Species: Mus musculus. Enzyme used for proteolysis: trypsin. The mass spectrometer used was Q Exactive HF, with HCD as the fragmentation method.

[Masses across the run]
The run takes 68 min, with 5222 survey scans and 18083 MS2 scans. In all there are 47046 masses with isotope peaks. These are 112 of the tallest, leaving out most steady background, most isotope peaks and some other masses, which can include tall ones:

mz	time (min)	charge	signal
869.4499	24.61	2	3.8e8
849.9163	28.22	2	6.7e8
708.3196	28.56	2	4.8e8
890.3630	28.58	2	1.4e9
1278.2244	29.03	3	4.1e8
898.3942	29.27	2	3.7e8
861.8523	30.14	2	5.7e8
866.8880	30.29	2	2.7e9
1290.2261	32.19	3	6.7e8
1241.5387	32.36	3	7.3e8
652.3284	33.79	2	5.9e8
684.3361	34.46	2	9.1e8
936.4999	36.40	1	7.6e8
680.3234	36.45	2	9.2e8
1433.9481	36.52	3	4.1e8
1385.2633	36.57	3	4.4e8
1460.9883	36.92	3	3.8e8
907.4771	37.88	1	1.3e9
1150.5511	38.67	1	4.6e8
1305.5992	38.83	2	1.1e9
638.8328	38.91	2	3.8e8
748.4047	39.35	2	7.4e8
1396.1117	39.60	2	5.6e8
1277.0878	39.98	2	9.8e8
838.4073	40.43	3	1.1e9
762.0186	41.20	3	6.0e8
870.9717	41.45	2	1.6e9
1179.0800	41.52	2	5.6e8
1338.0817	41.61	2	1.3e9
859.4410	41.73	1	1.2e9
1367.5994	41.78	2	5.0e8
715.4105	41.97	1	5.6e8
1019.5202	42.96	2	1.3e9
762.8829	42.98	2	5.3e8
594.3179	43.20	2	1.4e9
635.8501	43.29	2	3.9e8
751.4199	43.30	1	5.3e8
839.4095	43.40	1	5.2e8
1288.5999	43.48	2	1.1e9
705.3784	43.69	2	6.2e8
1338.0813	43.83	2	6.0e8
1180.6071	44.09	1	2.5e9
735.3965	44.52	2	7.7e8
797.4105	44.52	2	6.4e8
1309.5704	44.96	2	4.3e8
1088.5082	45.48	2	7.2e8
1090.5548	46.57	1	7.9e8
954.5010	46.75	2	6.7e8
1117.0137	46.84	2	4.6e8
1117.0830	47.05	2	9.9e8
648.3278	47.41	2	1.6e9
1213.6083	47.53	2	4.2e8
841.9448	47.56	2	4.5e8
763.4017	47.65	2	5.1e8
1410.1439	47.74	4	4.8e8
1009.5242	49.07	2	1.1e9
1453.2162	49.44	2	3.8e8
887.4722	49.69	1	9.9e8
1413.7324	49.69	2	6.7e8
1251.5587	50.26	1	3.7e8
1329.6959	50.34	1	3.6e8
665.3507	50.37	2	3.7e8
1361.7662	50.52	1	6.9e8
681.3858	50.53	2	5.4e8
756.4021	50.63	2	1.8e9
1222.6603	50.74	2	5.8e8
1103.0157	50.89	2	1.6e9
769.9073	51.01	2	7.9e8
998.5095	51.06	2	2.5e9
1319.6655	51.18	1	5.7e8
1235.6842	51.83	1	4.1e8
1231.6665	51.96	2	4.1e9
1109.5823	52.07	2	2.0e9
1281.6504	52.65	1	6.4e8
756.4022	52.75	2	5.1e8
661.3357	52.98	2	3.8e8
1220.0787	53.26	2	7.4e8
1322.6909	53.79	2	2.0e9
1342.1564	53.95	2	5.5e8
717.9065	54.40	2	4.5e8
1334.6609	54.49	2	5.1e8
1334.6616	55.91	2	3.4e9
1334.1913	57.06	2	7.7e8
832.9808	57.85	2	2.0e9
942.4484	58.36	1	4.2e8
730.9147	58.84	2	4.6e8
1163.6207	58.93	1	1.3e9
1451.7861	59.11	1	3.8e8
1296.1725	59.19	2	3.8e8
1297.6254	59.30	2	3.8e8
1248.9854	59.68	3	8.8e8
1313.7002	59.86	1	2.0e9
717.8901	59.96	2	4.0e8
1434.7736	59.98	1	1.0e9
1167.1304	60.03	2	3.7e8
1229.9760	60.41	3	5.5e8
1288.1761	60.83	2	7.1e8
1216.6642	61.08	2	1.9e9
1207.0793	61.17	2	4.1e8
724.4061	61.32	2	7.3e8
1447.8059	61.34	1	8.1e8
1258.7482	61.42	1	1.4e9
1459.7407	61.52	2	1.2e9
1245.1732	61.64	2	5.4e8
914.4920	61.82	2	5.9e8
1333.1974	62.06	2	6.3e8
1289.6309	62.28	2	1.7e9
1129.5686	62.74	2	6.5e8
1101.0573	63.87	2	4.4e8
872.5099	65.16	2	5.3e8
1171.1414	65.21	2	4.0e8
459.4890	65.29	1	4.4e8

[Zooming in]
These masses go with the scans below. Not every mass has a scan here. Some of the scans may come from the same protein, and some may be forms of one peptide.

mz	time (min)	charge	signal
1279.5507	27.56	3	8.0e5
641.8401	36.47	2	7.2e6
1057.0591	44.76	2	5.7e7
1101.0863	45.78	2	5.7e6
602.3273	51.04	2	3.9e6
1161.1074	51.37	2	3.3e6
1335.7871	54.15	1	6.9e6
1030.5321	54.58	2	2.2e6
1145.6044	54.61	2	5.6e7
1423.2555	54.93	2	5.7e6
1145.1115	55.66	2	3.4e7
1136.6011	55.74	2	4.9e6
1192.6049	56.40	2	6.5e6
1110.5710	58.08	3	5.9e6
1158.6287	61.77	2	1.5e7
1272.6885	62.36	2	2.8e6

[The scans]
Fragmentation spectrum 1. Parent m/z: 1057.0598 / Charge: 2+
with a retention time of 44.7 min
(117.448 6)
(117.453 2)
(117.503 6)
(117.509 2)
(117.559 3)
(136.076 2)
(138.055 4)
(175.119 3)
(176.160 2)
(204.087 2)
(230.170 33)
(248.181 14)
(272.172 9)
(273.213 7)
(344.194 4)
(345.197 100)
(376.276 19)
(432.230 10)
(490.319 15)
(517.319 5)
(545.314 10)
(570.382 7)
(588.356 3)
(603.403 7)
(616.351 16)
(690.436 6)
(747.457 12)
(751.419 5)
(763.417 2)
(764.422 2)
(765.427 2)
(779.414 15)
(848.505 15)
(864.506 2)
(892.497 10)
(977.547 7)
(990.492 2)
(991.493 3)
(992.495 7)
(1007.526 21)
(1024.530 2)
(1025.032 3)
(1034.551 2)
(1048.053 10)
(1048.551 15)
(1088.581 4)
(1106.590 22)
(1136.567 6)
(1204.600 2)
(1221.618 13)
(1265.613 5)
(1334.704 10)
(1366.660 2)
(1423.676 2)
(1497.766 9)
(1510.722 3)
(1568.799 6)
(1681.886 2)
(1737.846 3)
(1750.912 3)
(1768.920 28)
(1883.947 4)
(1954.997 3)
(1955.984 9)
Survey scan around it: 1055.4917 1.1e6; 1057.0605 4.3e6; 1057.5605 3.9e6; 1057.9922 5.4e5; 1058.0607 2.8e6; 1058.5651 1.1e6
Annotated peaks: 376.276 y1 +K[+229.1629]; 490.319 y2 +N; 603.403 y3 +L; 690.436 y4 +S; 747.457 y5 +G; 848.505 y6 +T; 977.547 y7 +E; 1106.590 y8 +E; 1221.618 y9 +D; 1334.704 y10 +L; 1497.766 y11 +Y; 1568.799 y12 +A; 1681.886 y13 +I; 1768.920 y14 +S; 345.197 b1 +[+229.1629]-N[+0.9840]; 432.230 b2 +S; 545.314 b3 +I; 616.351 b4 +A; 779.414 b5 +Y; 892.497 b6 +L; 1007.526 b7 +D; 1136.567 b8 +E; 1265.613 b9 +E; 1366.660 b10 +T; 1423.676 b11 +G; 1510.722 b12 +S; 1737.846 b14 +LN; 1088.581 y8-H2O; 1204.600 y9-NH3; 1750.912 y14-H2O; 990.492 b7-NH3; 517.319 a3; 588.356 a4; 751.419 a5; 864.506 a6; 1048.053 p-H2O 2+; 1048.551 p-NH3 2+; 136.076 imm Y; 230.170 intact tag
Top candidate: [+229.1629]-N[+0.9840]SIAYLDEETGSLNK[+229.1629]
Certainty: very strong, 99%

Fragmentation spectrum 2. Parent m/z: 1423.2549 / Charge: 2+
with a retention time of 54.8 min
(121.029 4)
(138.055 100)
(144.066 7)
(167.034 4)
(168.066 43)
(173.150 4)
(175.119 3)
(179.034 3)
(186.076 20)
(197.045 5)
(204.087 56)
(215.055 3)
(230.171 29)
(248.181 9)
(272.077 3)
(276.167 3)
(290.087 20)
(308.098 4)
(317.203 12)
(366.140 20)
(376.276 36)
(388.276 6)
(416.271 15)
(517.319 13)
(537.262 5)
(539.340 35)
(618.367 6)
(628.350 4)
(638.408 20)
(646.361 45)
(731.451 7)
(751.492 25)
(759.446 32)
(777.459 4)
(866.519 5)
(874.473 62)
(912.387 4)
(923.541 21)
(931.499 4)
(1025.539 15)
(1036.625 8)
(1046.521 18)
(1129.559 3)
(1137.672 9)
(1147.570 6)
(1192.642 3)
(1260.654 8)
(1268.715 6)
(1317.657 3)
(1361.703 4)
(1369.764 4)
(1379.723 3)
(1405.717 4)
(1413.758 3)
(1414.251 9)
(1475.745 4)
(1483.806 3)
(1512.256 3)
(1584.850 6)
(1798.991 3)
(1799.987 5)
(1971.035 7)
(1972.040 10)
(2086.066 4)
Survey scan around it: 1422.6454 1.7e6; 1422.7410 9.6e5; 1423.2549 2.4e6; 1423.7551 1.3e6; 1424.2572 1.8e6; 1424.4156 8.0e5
Annotated peaks: 376.276 y1 +K[+229.1629]; 539.340 y2 +Y; 638.408 y3 +V; 751.492 y4 +I; 866.519 y5 +D; 923.541 y6 +G; 1036.625 y7 +L; 1137.672 y8 +T; 1268.715 y9 +M; 1369.764 y10 +T; 1483.806 y11 +N; 1584.850 y12 +T; 1798.991 y14 +TI; 1971.035 y16 +GD; 2086.066 y17 +N[+0.9840]; 317.203 b1 +[+229.1629]-S; 416.271 b2 +V; 517.319 b3 +T; 646.361 b4 +E; 759.446 b5 +L; 874.473 b6 +N[+0.9840]; 931.499 b7 +G; 1046.521 b8 +D; 1147.570 b9 +T; 1260.654 b10 +I; 1361.703 b11 +T; 1475.745 b12 +N; 628.350 b4-H2O; 1129.559 b9-H2O; 388.276 a2; 618.367 a4; 731.451 a5; 1413.758 p-H2O 2+; 1414.251 p-NH3 2+; 230.171 intact tag; 1799.987 y14 isotope; 1972.040 y16 isotope
Top candidate: [+229.1629]-SVTELN[+0.9840]GDTITNTMTLGDIVYK[+229.1629] picked at isotope +1
Certainty: strong, 90%

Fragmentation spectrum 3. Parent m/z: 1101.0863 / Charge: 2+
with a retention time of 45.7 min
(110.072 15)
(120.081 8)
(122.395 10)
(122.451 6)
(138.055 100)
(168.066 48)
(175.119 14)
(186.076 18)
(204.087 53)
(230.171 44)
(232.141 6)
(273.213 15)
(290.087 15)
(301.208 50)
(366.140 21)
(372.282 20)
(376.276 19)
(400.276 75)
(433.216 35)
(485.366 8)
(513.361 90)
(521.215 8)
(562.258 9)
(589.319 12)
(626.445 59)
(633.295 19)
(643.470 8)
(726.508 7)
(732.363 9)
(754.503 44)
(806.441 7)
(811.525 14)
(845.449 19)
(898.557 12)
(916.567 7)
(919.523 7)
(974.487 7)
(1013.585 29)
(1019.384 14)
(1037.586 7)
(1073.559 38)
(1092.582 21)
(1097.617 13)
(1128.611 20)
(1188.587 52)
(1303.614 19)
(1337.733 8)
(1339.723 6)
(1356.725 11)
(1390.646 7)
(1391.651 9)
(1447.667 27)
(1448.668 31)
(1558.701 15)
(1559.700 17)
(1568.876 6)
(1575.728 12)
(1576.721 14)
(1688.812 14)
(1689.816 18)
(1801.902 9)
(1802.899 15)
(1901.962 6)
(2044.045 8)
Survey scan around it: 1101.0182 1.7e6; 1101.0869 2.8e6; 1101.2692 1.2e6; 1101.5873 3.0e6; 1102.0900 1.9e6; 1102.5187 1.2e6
Annotated peaks: 175.119 y1 +R; 433.216 y4 +GNS; 562.258 y5 +E; 633.295 y6 +A; 732.363 y7 +V; 845.449 y8 +L; 974.487 y9 +E; 1073.559 y10 +V; 1188.587 y11 +D; 1303.614 y12 +N[+0.9840]; 1390.646 y13 +S; 1447.667 y14 +G; 1575.728 y15 +Q; 1688.812 y16 +L; 1801.902 y17 +L; 301.208 b1 +[+229.1629]-A; 400.276 b2 +V; 513.361 b3 +L; 626.445 b4 +L; 754.503 b5 +Q; 811.525 b6 +G; 898.557 b7 +S; 1013.585 b8 +N[+0.9840]; 1128.611 b9 +D; 1356.725 b11 +VE; 1568.876 b13 +LV; 1558.701 y15-NH3; 273.213 a1; 372.282 a2; 485.366 a3; 726.508 a5; 1092.582 p-NH3 2+; 230.171 intact tag; 1391.651 y13 isotope; 1448.668 y14 isotope; 1559.700 y15-NH3 isotope; 1576.721 y15 isotope; 1689.816 y16 isotope; 1802.899 y17 isotope
Top candidate: [+229.1629]-AVLLQGSN[+0.9840]DVELVAEGNSR
Certainty: very strong, 99%

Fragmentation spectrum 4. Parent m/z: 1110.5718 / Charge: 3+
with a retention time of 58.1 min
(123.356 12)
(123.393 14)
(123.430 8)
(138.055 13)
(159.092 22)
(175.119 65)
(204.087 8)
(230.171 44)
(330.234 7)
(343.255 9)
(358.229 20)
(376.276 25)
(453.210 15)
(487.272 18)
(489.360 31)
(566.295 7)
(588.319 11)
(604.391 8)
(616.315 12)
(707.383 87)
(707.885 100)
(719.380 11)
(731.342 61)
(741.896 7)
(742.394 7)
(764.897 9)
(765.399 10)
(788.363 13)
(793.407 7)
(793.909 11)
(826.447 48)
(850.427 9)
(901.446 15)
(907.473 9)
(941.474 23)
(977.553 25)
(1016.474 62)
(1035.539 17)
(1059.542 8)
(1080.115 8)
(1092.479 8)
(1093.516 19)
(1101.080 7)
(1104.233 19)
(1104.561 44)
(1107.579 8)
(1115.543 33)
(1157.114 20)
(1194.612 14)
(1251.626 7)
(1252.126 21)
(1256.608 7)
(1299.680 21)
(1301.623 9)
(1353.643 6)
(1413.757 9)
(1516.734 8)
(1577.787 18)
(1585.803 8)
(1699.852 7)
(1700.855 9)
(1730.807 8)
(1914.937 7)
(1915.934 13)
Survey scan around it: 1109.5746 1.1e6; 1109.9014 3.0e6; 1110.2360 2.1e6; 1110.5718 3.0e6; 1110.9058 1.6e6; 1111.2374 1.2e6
Annotated peaks: 175.119 y1 +R; 453.210 y3 +YD; 566.295 y4 +I; 826.447 y6 +FL; 941.474 y7 +D; 1413.757 y9 +K[+229.1629]D; 707.383 y9 2+; 764.897 y10 2+ +N[+0.9840]; 1585.803 y11 +G; 793.407 y11 2+; 1699.852 y12 +N; 850.427 y12 2+; 358.229 b1 +[+229.1629]-Q; 487.272 b2 +E; 616.315 b3 +E; 731.342 b4 +D; 788.363 b5 +G; 901.446 b6 +I; 1016.474 b7 +D; 1115.543 b8 +V; 1301.623 b9 +W; 1914.937 b15; 1251.626 b18 2+ +K[+229.1629]DD; 330.234 a1; 588.319 a3; 1104.233 p-NH3 3+; 159.092 imm W; 230.171 intact tag; 707.885 y9 2+ isotope; 765.399 y10 2+ isotope; 793.909 y11 2+ isotope; 1104.561 p-NH3 3+ isotope; 1252.126 b18 2+ isotope; 1700.855 y12 isotope; 1915.934 b15 isotope
Top candidate: [+229.1629]-QEEDGIDVWTLLNGN[+0.9840]K[+229.1629]DDFLIYDR picked at isotope +2
Certainty: strong, 90%

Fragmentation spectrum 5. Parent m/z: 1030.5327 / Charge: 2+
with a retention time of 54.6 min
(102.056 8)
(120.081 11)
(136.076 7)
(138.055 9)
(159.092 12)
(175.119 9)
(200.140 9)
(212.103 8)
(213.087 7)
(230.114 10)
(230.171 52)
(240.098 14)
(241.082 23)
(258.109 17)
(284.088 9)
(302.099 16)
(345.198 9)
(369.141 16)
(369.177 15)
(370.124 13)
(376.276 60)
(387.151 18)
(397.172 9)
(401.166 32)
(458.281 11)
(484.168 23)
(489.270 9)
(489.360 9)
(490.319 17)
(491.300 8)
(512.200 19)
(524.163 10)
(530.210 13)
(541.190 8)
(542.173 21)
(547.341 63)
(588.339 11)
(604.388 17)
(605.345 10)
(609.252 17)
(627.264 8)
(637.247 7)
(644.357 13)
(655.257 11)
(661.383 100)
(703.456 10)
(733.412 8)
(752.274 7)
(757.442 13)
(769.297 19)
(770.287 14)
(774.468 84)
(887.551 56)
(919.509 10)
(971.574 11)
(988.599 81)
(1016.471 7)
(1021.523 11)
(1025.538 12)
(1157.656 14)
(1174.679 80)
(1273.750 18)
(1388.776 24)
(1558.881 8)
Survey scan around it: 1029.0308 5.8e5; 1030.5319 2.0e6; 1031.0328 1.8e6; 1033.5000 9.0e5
Annotated peaks: 376.276 y1 +K[+229.1629]; 490.319 y2 +N; 547.341 y3 +G; 661.383 y4 +N; 774.468 y5 +L; 887.551 y6 +L; 988.599 y7 +T; 1174.679 y8 +W; 1273.750 y9 +V; 1388.776 y10 +D; 1558.881 y12 +GI; 258.109 b2 +QE; 387.151 b3 +E; 644.357 y4-NH3; 757.442 y5-NH3; 971.574 y7-NH3; 1157.656 y8-NH3; 240.098 b2-H2O; 241.082 b2-NH3; 369.141 b3-H2O; 370.124 b3-NH3; 484.168 b4-H2O; 541.190 b5-H2O; 542.173 b5-NH3; 655.257 b6-NH3; 769.297 b7-H2O; 770.287 b7-NH3; 230.114 a2; 1021.523 p-H2O 2+; 284.088 internal EDG-H2O; 302.099 internal EDG; 401.166 internal DGID; 102.056 imm E; 159.092 imm W; 230.171 intact tag
Top candidate: QEEDGIDVWTLLNGNK[+229.1629]
Certainty: very strong, 99%

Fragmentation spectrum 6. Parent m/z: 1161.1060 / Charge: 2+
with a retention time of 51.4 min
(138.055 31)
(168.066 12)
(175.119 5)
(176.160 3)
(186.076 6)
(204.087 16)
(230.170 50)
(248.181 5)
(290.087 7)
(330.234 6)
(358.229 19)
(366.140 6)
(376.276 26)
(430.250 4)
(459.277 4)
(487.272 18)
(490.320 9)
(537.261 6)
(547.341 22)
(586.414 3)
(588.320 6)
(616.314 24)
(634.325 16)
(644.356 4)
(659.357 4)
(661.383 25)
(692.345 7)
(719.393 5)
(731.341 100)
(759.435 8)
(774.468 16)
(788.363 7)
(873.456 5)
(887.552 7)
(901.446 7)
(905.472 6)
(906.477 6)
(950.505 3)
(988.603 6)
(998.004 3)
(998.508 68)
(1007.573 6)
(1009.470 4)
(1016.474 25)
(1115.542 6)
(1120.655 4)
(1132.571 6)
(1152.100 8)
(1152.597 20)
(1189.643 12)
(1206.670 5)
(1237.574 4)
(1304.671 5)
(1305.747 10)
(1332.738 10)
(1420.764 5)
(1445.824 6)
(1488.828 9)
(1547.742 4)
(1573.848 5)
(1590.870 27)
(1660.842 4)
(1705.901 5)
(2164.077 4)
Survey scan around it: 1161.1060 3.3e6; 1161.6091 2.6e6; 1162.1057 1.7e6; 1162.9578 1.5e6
Relative to scan 5, this peptide measures about 261.15 Da heavier. Recurring here: scan 5's y1, y2, y3, y4, y5, y6 and y7.
Annotated peaks: 376.276 y1 +K[+229.1629]; 490.320 y2 +N; 547.341 y3 +G; 661.383 y4 +N; 774.468 y5 +L; 887.552 y6 +L; 988.603 y7 +T; 1206.670 y8 +W[+31.9898]; 1305.747 y9 +V; 1420.764 y10 +D; 1590.870 y12 +GI; 1705.901 y13 +D; 358.229 b1 +[+229.1629]-Q; 487.272 b2 +E; 616.314 b3 +E; 731.341 b4 +D; 788.363 b5 +G; 901.446 b6 +I; 1016.474 b7 +D; 1115.542 b8 +V; 1547.742 b11 +W[+31.9898]TL; 1660.842 b12 +L; 644.356 y4-NH3; 1189.643 y8-NH3; 1573.848 y12-NH3; 330.234 a1; 459.277 a2; 588.320 a3; 873.456 a6; 1152.100 p-H2O 2+; 1152.597 p-NH3 2+; 230.170 intact tag
Top candidate: [+229.1629]-QEEDGIDVW[+31.9898]TLLNGNK[+229.1629]
Certainty: strong, 90%

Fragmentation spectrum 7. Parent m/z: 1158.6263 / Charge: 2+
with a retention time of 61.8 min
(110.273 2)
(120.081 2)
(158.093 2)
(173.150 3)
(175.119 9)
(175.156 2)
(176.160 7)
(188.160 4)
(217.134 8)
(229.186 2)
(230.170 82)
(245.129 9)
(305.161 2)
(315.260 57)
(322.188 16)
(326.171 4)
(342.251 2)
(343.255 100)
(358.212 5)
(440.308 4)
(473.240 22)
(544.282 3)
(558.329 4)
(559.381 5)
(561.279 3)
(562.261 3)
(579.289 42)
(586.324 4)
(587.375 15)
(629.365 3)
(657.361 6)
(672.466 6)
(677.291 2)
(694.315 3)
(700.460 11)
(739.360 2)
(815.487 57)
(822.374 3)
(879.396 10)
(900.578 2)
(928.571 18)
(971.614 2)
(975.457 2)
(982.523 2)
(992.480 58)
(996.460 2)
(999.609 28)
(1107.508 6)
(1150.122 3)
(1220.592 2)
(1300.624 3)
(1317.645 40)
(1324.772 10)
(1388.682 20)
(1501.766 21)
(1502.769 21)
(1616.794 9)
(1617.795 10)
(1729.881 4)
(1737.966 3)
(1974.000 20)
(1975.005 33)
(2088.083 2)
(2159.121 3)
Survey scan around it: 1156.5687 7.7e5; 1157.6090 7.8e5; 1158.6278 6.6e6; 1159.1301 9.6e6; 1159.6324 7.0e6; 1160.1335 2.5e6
Annotated peaks: 175.119 y1 +R; 322.188 y2 +F; 579.289 y4 +QE; 694.315 y5 +D; 822.374 y7 +GA; 879.396 y8 +G; 992.480 y9 +I; 1107.508 y10 +D; 1220.592 y11 +L; 1317.645 y12 +P; 1388.682 y13 +A; 1501.766 y14 +I; 1616.794 y15 +D; 1729.881 y16 +L; 1974.000 y18 +PF; 343.255 b1 +[+229.1629]-L; 440.308 b2 +P; 587.375 b3 +F; 700.460 b4 +L; 815.487 b5 +D; 928.571 b6 +I; 999.609 b7 +A; 1324.772 b10 +PLD; 1737.966 b15; 158.093 y1-NH3; 305.161 y2-NH3; 561.279 y4-H2O; 562.261 y4-NH3; 677.291 y5-NH3; 975.457 y9-NH3; 1300.624 y12-NH3; 315.260 a1; 559.381 a3; 672.466 a4; 900.578 a6; 971.614 a7; 1150.122 p-NH3 2+; 217.134 internal PF-CO; 245.129 internal PF; 326.171 internal PLD; 358.212 internal PFL; 473.240 internal PFLD; 586.324 internal PFLDI; 657.361 internal PFLDIA; 120.081 imm F; 230.170 intact tag; 1502.769 y14 isotope; 1617.795 y15 isotope; 1975.005 y18 isotope
Top candidate: [+229.1629]-LPFLDIAPLDIGGADQEFR
Certainty: very strong, 99%

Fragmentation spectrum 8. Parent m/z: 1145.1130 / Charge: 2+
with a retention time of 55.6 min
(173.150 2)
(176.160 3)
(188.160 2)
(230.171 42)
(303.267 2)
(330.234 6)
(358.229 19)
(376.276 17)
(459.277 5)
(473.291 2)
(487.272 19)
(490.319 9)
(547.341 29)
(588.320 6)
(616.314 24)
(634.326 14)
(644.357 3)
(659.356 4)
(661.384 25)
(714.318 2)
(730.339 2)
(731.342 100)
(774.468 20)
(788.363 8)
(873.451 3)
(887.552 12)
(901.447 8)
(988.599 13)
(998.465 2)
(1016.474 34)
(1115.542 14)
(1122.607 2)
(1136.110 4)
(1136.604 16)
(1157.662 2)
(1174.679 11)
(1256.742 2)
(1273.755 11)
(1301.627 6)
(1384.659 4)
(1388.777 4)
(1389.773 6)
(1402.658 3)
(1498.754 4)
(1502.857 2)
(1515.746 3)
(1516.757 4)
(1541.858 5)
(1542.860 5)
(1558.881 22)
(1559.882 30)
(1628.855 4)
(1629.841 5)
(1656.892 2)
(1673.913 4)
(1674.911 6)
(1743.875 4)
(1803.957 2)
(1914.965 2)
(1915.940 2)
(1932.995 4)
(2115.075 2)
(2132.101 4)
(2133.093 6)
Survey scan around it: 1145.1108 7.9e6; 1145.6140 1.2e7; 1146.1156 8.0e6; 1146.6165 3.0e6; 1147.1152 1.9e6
Compared with scan 5, this peptide measures about 229.16 Da heavier. Shared peaks include that scan's y4, y5, y6, y7, y8, y9, y10 and y12. Moved by the same mass: scan 5's b2 to 487.272, b3 to 616.314.
Annotated peaks: 376.276 y1 +K[+229.1629]; 490.319 y2 +N; 547.341 y3 +G; 661.384 y4 +N; 774.468 y5 +L; 887.552 y6 +L; 988.599 y7 +T; 1174.679 y8 +W; 1273.755 y9 +V; 1388.777 y10 +D; 1558.881 y12 +GI; 1673.913 y13 +D; 358.229 b1 +[+229.1629]-Q; 487.272 b2 +E; 616.314 b3 +E; 731.342 b4 +D; 788.363 b5 +G; 901.447 b6 +I; 1016.474 b7 +D; 1115.542 b8 +V; 1301.627 b9 +W; 1402.658 b10 +T; 1515.746 b11 +L; 473.291 y2-NH3; 644.357 y4-NH3; 1157.662 y8-NH3; 1541.858 y12-NH3; 1656.892 y13-NH3; 1914.965 y15-NH3; 714.318 b4-NH3; 998.465 b7-H2O; 1384.659 b10-H2O; 330.234 a1; 459.277 a2; 588.320 a3; 873.451 a6; 1136.110 p-H2O 2+; 1136.604 p-NH3 2+; 230.171 intact tag; 1389.773 y10 isotope; 1516.757 b11 isotope; 1542.860 y12-NH3 isotope; 1559.882 y12 isotope; 1674.911 y13 isotope
Top candidate: [+229.1629]-QEEDGIDVWTLLNGNK[+229.1629]
Certainty: very strong, 99%

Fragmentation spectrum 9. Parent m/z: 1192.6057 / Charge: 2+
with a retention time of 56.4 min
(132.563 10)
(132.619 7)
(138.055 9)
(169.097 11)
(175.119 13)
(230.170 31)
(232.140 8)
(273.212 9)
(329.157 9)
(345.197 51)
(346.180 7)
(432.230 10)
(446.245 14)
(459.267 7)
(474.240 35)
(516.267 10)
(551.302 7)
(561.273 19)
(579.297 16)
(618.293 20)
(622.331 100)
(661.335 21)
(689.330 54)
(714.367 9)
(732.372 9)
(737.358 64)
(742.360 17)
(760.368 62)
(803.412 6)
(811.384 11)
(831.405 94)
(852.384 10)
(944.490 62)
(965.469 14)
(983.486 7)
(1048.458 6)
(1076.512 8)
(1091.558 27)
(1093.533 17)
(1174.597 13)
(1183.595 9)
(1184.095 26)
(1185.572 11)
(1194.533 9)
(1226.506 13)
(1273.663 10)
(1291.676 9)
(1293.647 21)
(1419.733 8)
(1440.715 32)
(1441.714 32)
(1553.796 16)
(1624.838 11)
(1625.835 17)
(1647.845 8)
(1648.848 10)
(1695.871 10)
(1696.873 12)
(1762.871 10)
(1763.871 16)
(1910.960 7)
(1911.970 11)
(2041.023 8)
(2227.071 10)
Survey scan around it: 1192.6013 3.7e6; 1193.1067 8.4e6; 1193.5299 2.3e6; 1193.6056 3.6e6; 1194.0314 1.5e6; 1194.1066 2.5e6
Annotated peaks: 175.119 y1 +R; 232.140 y2 +G; 346.180 y3 +N; 459.267 y4 +L; 622.331 y5 +Y; 737.358 y6 +D; 852.384 y7 +D; 965.469 y8 +L; 1093.533 y9 +Q; 1293.647 y11 +TV; 1440.715 y12 +F; 1553.796 y13 +I; 1624.838 y14 +A; 1695.871 y15 +A; 1910.960 y18 +SGA; 345.197 b1 +[+229.1629]-D; 474.240 b2 +E; 561.273 b3 +S; 618.293 b4 +G; 689.330 b5 +A; 760.368 b6 +A; 831.405 b7 +A; 944.490 b8 +I; 1091.558 b9 +F; 1291.676 b11 +TV; 1419.733 b12 +Q; 1647.845 b14 +LD; 1762.871 b15 +D; 329.157 y3-NH3; 742.360 b6-H2O; 1174.597 b10-H2O; 1273.663 b11-H2O; 446.245 a2; 661.335 a5; 732.372 a6; 803.412 a7; 1183.595 p-H2O 2+; 1184.095 p-NH3 2+; 230.170 intact tag; 1441.714 y12 isotope; 1625.835 y14 isotope; 1648.848 b14 isotope; 1696.873 y15 isotope; 1763.871 b15 isotope; 1911.970 y18 isotope
Top candidate: [+229.1629]-DESGAAAIFTVQLDDYLNGR
Certainty: very strong, 99%

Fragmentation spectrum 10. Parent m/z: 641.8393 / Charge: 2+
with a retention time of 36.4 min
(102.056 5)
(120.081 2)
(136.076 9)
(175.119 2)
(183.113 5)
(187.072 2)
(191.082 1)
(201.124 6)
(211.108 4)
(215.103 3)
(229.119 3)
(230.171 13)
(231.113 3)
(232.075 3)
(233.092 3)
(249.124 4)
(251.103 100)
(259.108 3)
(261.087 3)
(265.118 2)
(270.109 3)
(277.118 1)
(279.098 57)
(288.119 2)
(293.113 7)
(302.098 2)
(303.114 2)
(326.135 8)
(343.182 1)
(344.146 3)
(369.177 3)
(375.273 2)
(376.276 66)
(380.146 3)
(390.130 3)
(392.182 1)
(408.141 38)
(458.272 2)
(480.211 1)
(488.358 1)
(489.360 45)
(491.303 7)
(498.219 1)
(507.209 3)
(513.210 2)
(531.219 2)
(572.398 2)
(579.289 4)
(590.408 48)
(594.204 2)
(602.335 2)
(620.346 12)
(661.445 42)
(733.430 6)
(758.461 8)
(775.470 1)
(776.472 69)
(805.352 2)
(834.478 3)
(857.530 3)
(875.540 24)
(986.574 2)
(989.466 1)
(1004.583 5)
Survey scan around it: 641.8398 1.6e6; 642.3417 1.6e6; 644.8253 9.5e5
Annotated peaks: 376.276 y1 +K[+229.1629]; 489.360 y2 +L; 590.408 y3 +T; 661.445 y4 +A; 776.472 y5 +D; 875.540 y6 +V; 1004.583 y7 +E; 279.098 b2 +DY; 408.141 b3 +E; 507.209 b4 +V; 572.398 y3-H2O; 758.461 y5-H2O; 857.530 y6-H2O; 986.574 y7-H2O; 261.087 b2-H2O; 390.130 b3-H2O; 251.103 a2; 380.146 a3; 187.072 internal DA; 201.124 internal EV-CO; 211.108 internal EV-H2O; 215.103 internal VD; 229.119 internal EV; 265.118 internal YE-CO; 270.109 internal DAT-H2O; 288.119 internal DAT; 293.113 internal YE; 326.135 internal EVD-H2O; 344.146 internal EVD; 392.182 internal YEV; 102.056 imm E; 136.076 imm Y; 230.171 intact tag
Top candidate: DYEVDATLK[+229.1629]
Certainty: very strong, 99%

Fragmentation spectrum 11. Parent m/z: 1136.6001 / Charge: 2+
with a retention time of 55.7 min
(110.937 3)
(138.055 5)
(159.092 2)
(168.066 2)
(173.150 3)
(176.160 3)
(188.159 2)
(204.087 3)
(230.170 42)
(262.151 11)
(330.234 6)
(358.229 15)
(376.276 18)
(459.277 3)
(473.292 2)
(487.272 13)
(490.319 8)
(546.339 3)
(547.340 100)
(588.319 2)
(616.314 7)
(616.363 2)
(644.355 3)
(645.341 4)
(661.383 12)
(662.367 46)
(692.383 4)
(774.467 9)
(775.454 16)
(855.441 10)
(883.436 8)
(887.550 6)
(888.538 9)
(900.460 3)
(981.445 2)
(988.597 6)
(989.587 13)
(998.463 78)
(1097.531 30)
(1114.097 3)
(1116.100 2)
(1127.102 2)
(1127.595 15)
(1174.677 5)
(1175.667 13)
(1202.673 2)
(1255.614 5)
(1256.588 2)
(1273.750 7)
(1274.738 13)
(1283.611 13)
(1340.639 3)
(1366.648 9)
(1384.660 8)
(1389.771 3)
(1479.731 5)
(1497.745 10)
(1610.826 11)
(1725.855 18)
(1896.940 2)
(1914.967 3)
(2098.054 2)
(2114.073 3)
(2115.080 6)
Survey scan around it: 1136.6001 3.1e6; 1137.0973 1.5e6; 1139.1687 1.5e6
Annotated peaks: no assignments
Top candidate: none found

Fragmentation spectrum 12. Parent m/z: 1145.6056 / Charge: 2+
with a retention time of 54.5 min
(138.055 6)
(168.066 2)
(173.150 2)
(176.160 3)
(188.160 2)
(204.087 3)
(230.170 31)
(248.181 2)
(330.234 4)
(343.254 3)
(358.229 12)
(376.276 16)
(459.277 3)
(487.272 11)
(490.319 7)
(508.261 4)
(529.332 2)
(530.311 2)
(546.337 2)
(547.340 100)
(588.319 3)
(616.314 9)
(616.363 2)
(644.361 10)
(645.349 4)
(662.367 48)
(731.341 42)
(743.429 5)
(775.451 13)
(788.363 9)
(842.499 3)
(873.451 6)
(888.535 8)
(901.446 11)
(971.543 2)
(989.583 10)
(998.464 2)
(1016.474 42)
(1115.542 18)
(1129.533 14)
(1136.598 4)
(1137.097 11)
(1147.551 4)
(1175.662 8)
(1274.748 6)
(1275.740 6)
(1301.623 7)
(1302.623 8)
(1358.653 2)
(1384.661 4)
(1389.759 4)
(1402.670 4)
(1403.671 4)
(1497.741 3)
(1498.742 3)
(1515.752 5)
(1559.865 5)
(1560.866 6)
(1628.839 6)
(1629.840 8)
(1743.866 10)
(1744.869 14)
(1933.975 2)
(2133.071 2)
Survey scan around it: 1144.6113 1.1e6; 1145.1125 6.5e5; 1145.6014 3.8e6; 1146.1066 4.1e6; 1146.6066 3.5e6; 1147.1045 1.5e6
Relative to scan 8, the neutral mass is about 0.99 Da heavier. The peaks in common include scan 8's b7, b8, b9, b10, b11, y1, y2 and y3. Shifted by that mass: that scan's y4 to 662.367, y5 to 775.451, y6 to 888.535, y7 to 989.583, y8 to 1175.662.
Annotated peaks: 376.276 y1 +K[+229.1629]; 490.319 y2 +N; 547.340 y3 +G; 662.367 y4 +N[+0.9840]; 775.451 y5 +L; 888.535 y6 +L; 989.583 y7 +T; 1175.662 y8 +W; 1389.759 y10 +DV; 1559.865 y12 +GI; 358.229 b1 +[+229.1629]-Q; 487.272 b2 +E; 616.314 b3 +E; 731.341 b4 +D; 788.363 b5 +G; 901.446 b6 +I; 1016.474 b7 +D; 1115.542 b8 +V; 1301.623 b9 +W; 1402.670 b10 +T; 1515.752 b11 +L; 1628.839 b12 +L; 1743.866 b13 +N[+0.9840]; 529.332 y3-H2O; 530.311 y3-NH3; 644.361 y4-H2O; 998.464 b7-H2O; 1384.661 b10-H2O; 1497.741 b11-H2O; 330.234 a1; 459.277 a2; 588.319 a3; 873.451 a6; 1136.598 p-H2O 2+; 1137.097 p-NH3 2+; 230.170 intact tag; 1302.623 b9 isotope; 1403.671 b10 isotope; 1498.742 b11-H2O isotope; 1560.866 y12 isotope; 1629.840 b12 isotope; 1744.869 b13 isotope
Top candidate: [+229.1629]-QEEDGIDVWTLLN[+0.9840]GNK[+229.1629]
Certainty: very strong, 99%

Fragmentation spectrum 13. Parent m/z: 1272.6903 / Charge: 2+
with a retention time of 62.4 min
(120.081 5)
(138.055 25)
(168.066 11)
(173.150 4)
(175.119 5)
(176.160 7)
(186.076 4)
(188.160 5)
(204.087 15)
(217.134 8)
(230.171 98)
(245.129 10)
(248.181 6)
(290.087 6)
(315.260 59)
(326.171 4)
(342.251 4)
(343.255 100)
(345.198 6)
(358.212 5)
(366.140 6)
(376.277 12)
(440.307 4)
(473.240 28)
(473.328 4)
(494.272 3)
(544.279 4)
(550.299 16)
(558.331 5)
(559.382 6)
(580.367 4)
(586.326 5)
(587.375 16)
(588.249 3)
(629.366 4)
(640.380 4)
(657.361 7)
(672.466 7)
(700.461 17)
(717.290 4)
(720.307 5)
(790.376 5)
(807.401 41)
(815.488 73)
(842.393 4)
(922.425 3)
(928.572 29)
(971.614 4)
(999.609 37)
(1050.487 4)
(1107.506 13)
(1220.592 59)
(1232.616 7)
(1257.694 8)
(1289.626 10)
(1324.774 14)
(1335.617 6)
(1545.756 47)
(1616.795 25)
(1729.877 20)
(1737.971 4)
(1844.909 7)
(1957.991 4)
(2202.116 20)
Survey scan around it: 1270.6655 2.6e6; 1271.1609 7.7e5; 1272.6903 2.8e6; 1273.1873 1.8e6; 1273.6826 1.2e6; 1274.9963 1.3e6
Relative to scan 7, the neutral mass is about 228.13 Da heavier. The peaks in common include scan 7's b2, b3, b4, b5, b6, b7, b10 and b15. Shifted by that mass: scan 7's y4 to 807.401 (y6 here), y5 to 922.425 (y7 here), y7 to 1050.487 (y9 here), y8 to 1107.506 (y10 here), y9 to 1220.592 (y11 here).
Annotated peaks: 550.299 y4; 807.401 y6 +QE; 922.425 y7 +D; 1050.487 y9 +GA; 1107.506 y10 +G; 1220.592 y11 +I; 1335.617 y12 +D; 1545.756 y14 +PL; 1616.795 y15 +A; 1729.877 y16 +I; 1844.909 y17 +D; 1957.991 y18 +L; 2202.116 y20 +PF; 343.255 b1 +[+229.1629]-L; 440.307 b2 +P; 587.375 b3 +F; 700.461 b4 +L; 815.488 b5 +D; 928.572 b6 +I; 999.609 b7 +A; 1324.774 b10 +PLD; 1737.971 b15; 790.376 y6-NH3; 315.260 a1; 559.382 a3; 672.466 a4; 971.614 a7; 217.134 internal PF-CO; 245.129 internal PF; 326.171 internal PLD; 358.212 internal PFL; 473.240 internal PFLD; 586.326 internal PFLDI; 657.361 internal PFLDIA; 120.081 imm F; 230.171 intact tag
Top candidate: [+229.1629]-LPFLDIAPLDIGGADQEFRVE
Certainty: strong, 90%

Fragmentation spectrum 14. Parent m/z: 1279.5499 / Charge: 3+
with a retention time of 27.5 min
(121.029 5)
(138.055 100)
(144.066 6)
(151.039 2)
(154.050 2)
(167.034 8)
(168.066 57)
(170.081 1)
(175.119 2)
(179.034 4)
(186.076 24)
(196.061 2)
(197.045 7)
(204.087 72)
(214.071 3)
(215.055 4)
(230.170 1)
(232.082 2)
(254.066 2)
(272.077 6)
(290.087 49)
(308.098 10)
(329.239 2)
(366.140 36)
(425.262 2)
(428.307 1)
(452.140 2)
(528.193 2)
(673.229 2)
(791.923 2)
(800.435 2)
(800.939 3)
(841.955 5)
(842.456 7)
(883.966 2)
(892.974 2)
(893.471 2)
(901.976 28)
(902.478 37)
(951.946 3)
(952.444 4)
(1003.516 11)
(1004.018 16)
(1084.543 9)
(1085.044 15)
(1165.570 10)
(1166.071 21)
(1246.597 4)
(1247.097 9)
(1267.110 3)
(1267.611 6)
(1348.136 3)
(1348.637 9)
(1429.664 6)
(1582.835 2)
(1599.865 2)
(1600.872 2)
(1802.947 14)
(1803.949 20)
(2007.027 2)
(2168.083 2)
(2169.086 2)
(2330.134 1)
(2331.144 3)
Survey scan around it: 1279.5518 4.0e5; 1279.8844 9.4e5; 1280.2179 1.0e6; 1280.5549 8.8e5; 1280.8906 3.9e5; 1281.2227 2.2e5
Annotated peaks: 175.119 y1 +R; 425.262 y3 +HL; 329.239 b1 +[+229.1629]-V; 428.307 b2 +V; 138.055 HexNAc fragment oxonium; 144.066 HexNAc fragment oxonium; 168.066 HexNAc-2H2O oxonium; 186.076 HexNAc-H2O oxonium; 204.087 HexNAc oxonium; 290.087 NeuGc-H2O oxonium; 308.098 NeuGc oxonium; 366.140 HexHexNAc oxonium; 528.193 Hex2HexNAc oxonium; 800.435 Y0 2+; 901.976 Y1 2+; 1003.516 Y2 2+; 1084.543 Y3 2+; 1165.570 Y4 2+; 1246.597 Y5 2+; 1599.865 Y0; 1802.947 Y1; 2168.083 Y3; 2330.134 Y4; 230.170 intact tag; 800.939 Y0 2+ isotope; 902.478 Y1 2+ isotope; 1004.018 Y2 2+ isotope; 1085.044 Y3 2+ isotope; 1166.071 Y4 2+ isotope; 1247.097 Y5 2+ isotope; 1600.872 Y0 isotope; 1803.949 Y1 isotope; 2169.086 Y3 isotope; 2331.144 Y4 isotope
Top candidate: [+229.1629]-VVN[+2236.7623]STTGTGEHLR
Certainty: strong, 90%

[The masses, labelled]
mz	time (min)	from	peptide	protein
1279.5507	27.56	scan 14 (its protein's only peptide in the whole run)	[+229.1629]-VVN[+2236.7623]STTGTGEHLR	Thbs2 (rests on one peptide)
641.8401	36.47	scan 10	DYEVDATLK[+229.1629]	Col1a2
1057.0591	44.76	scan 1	[+229.1629]-N[+0.9840]SIAYLDEETGSLNK[+229.1629]	Col1a2
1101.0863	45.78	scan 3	[+229.1629]-AVLLQGSN[+0.9840]DVELVAEGNSR	Col1a2
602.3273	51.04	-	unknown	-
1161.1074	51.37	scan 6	[+229.1629]-QEEDGIDVW[+31.9898]TLLNGNK[+229.1629]	Selenop
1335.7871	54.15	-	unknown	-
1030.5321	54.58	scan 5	QEEDGIDVWTLLNGNK[+229.1629]	Selenop
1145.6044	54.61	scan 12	[+229.1629]-QEEDGIDVWTLLN[+0.9840]GNK[+229.1629]	Selenop
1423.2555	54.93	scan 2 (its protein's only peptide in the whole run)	[+229.1629]-SVTELN[+0.9840]GDTITNTMTLGDIVYK[+229.1629] picked at isotope +1	Fabp1 (rests on one peptide)
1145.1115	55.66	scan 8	[+229.1629]-QEEDGIDVWTLLNGNK[+229.1629]	Selenop
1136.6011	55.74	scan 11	unknown	-
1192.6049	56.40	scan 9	[+229.1629]-DESGAAAIFTVQLDDYLNGR	Gsn
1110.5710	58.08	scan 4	[+229.1629]-QEEDGIDVWTLLNGN[+0.9840]K[+229.1629]DDFLIYDR picked at isotope +2	Selenop
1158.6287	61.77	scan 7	[+229.1629]-LPFLDIAPLDIGGADQEFR	Col1a2
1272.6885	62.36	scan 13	[+229.1629]-LPFLDIAPLDIGGADQEFRVE	Col1a2

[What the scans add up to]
- Scans 1, 3, 7, 10 and 13: 5 peptides of Collagen alpha-2(I) chain (Col1a2, Q01149). These scans cover residues 1138-1146, 1280-1313 and 1345-1365 of its 1372 residues.
- Scans 4, 5, 6, 8 and 12: 2 peptides of Selenoprotein P (Selenop, P70274). These scans cover residues 116-139 of its 380 residues.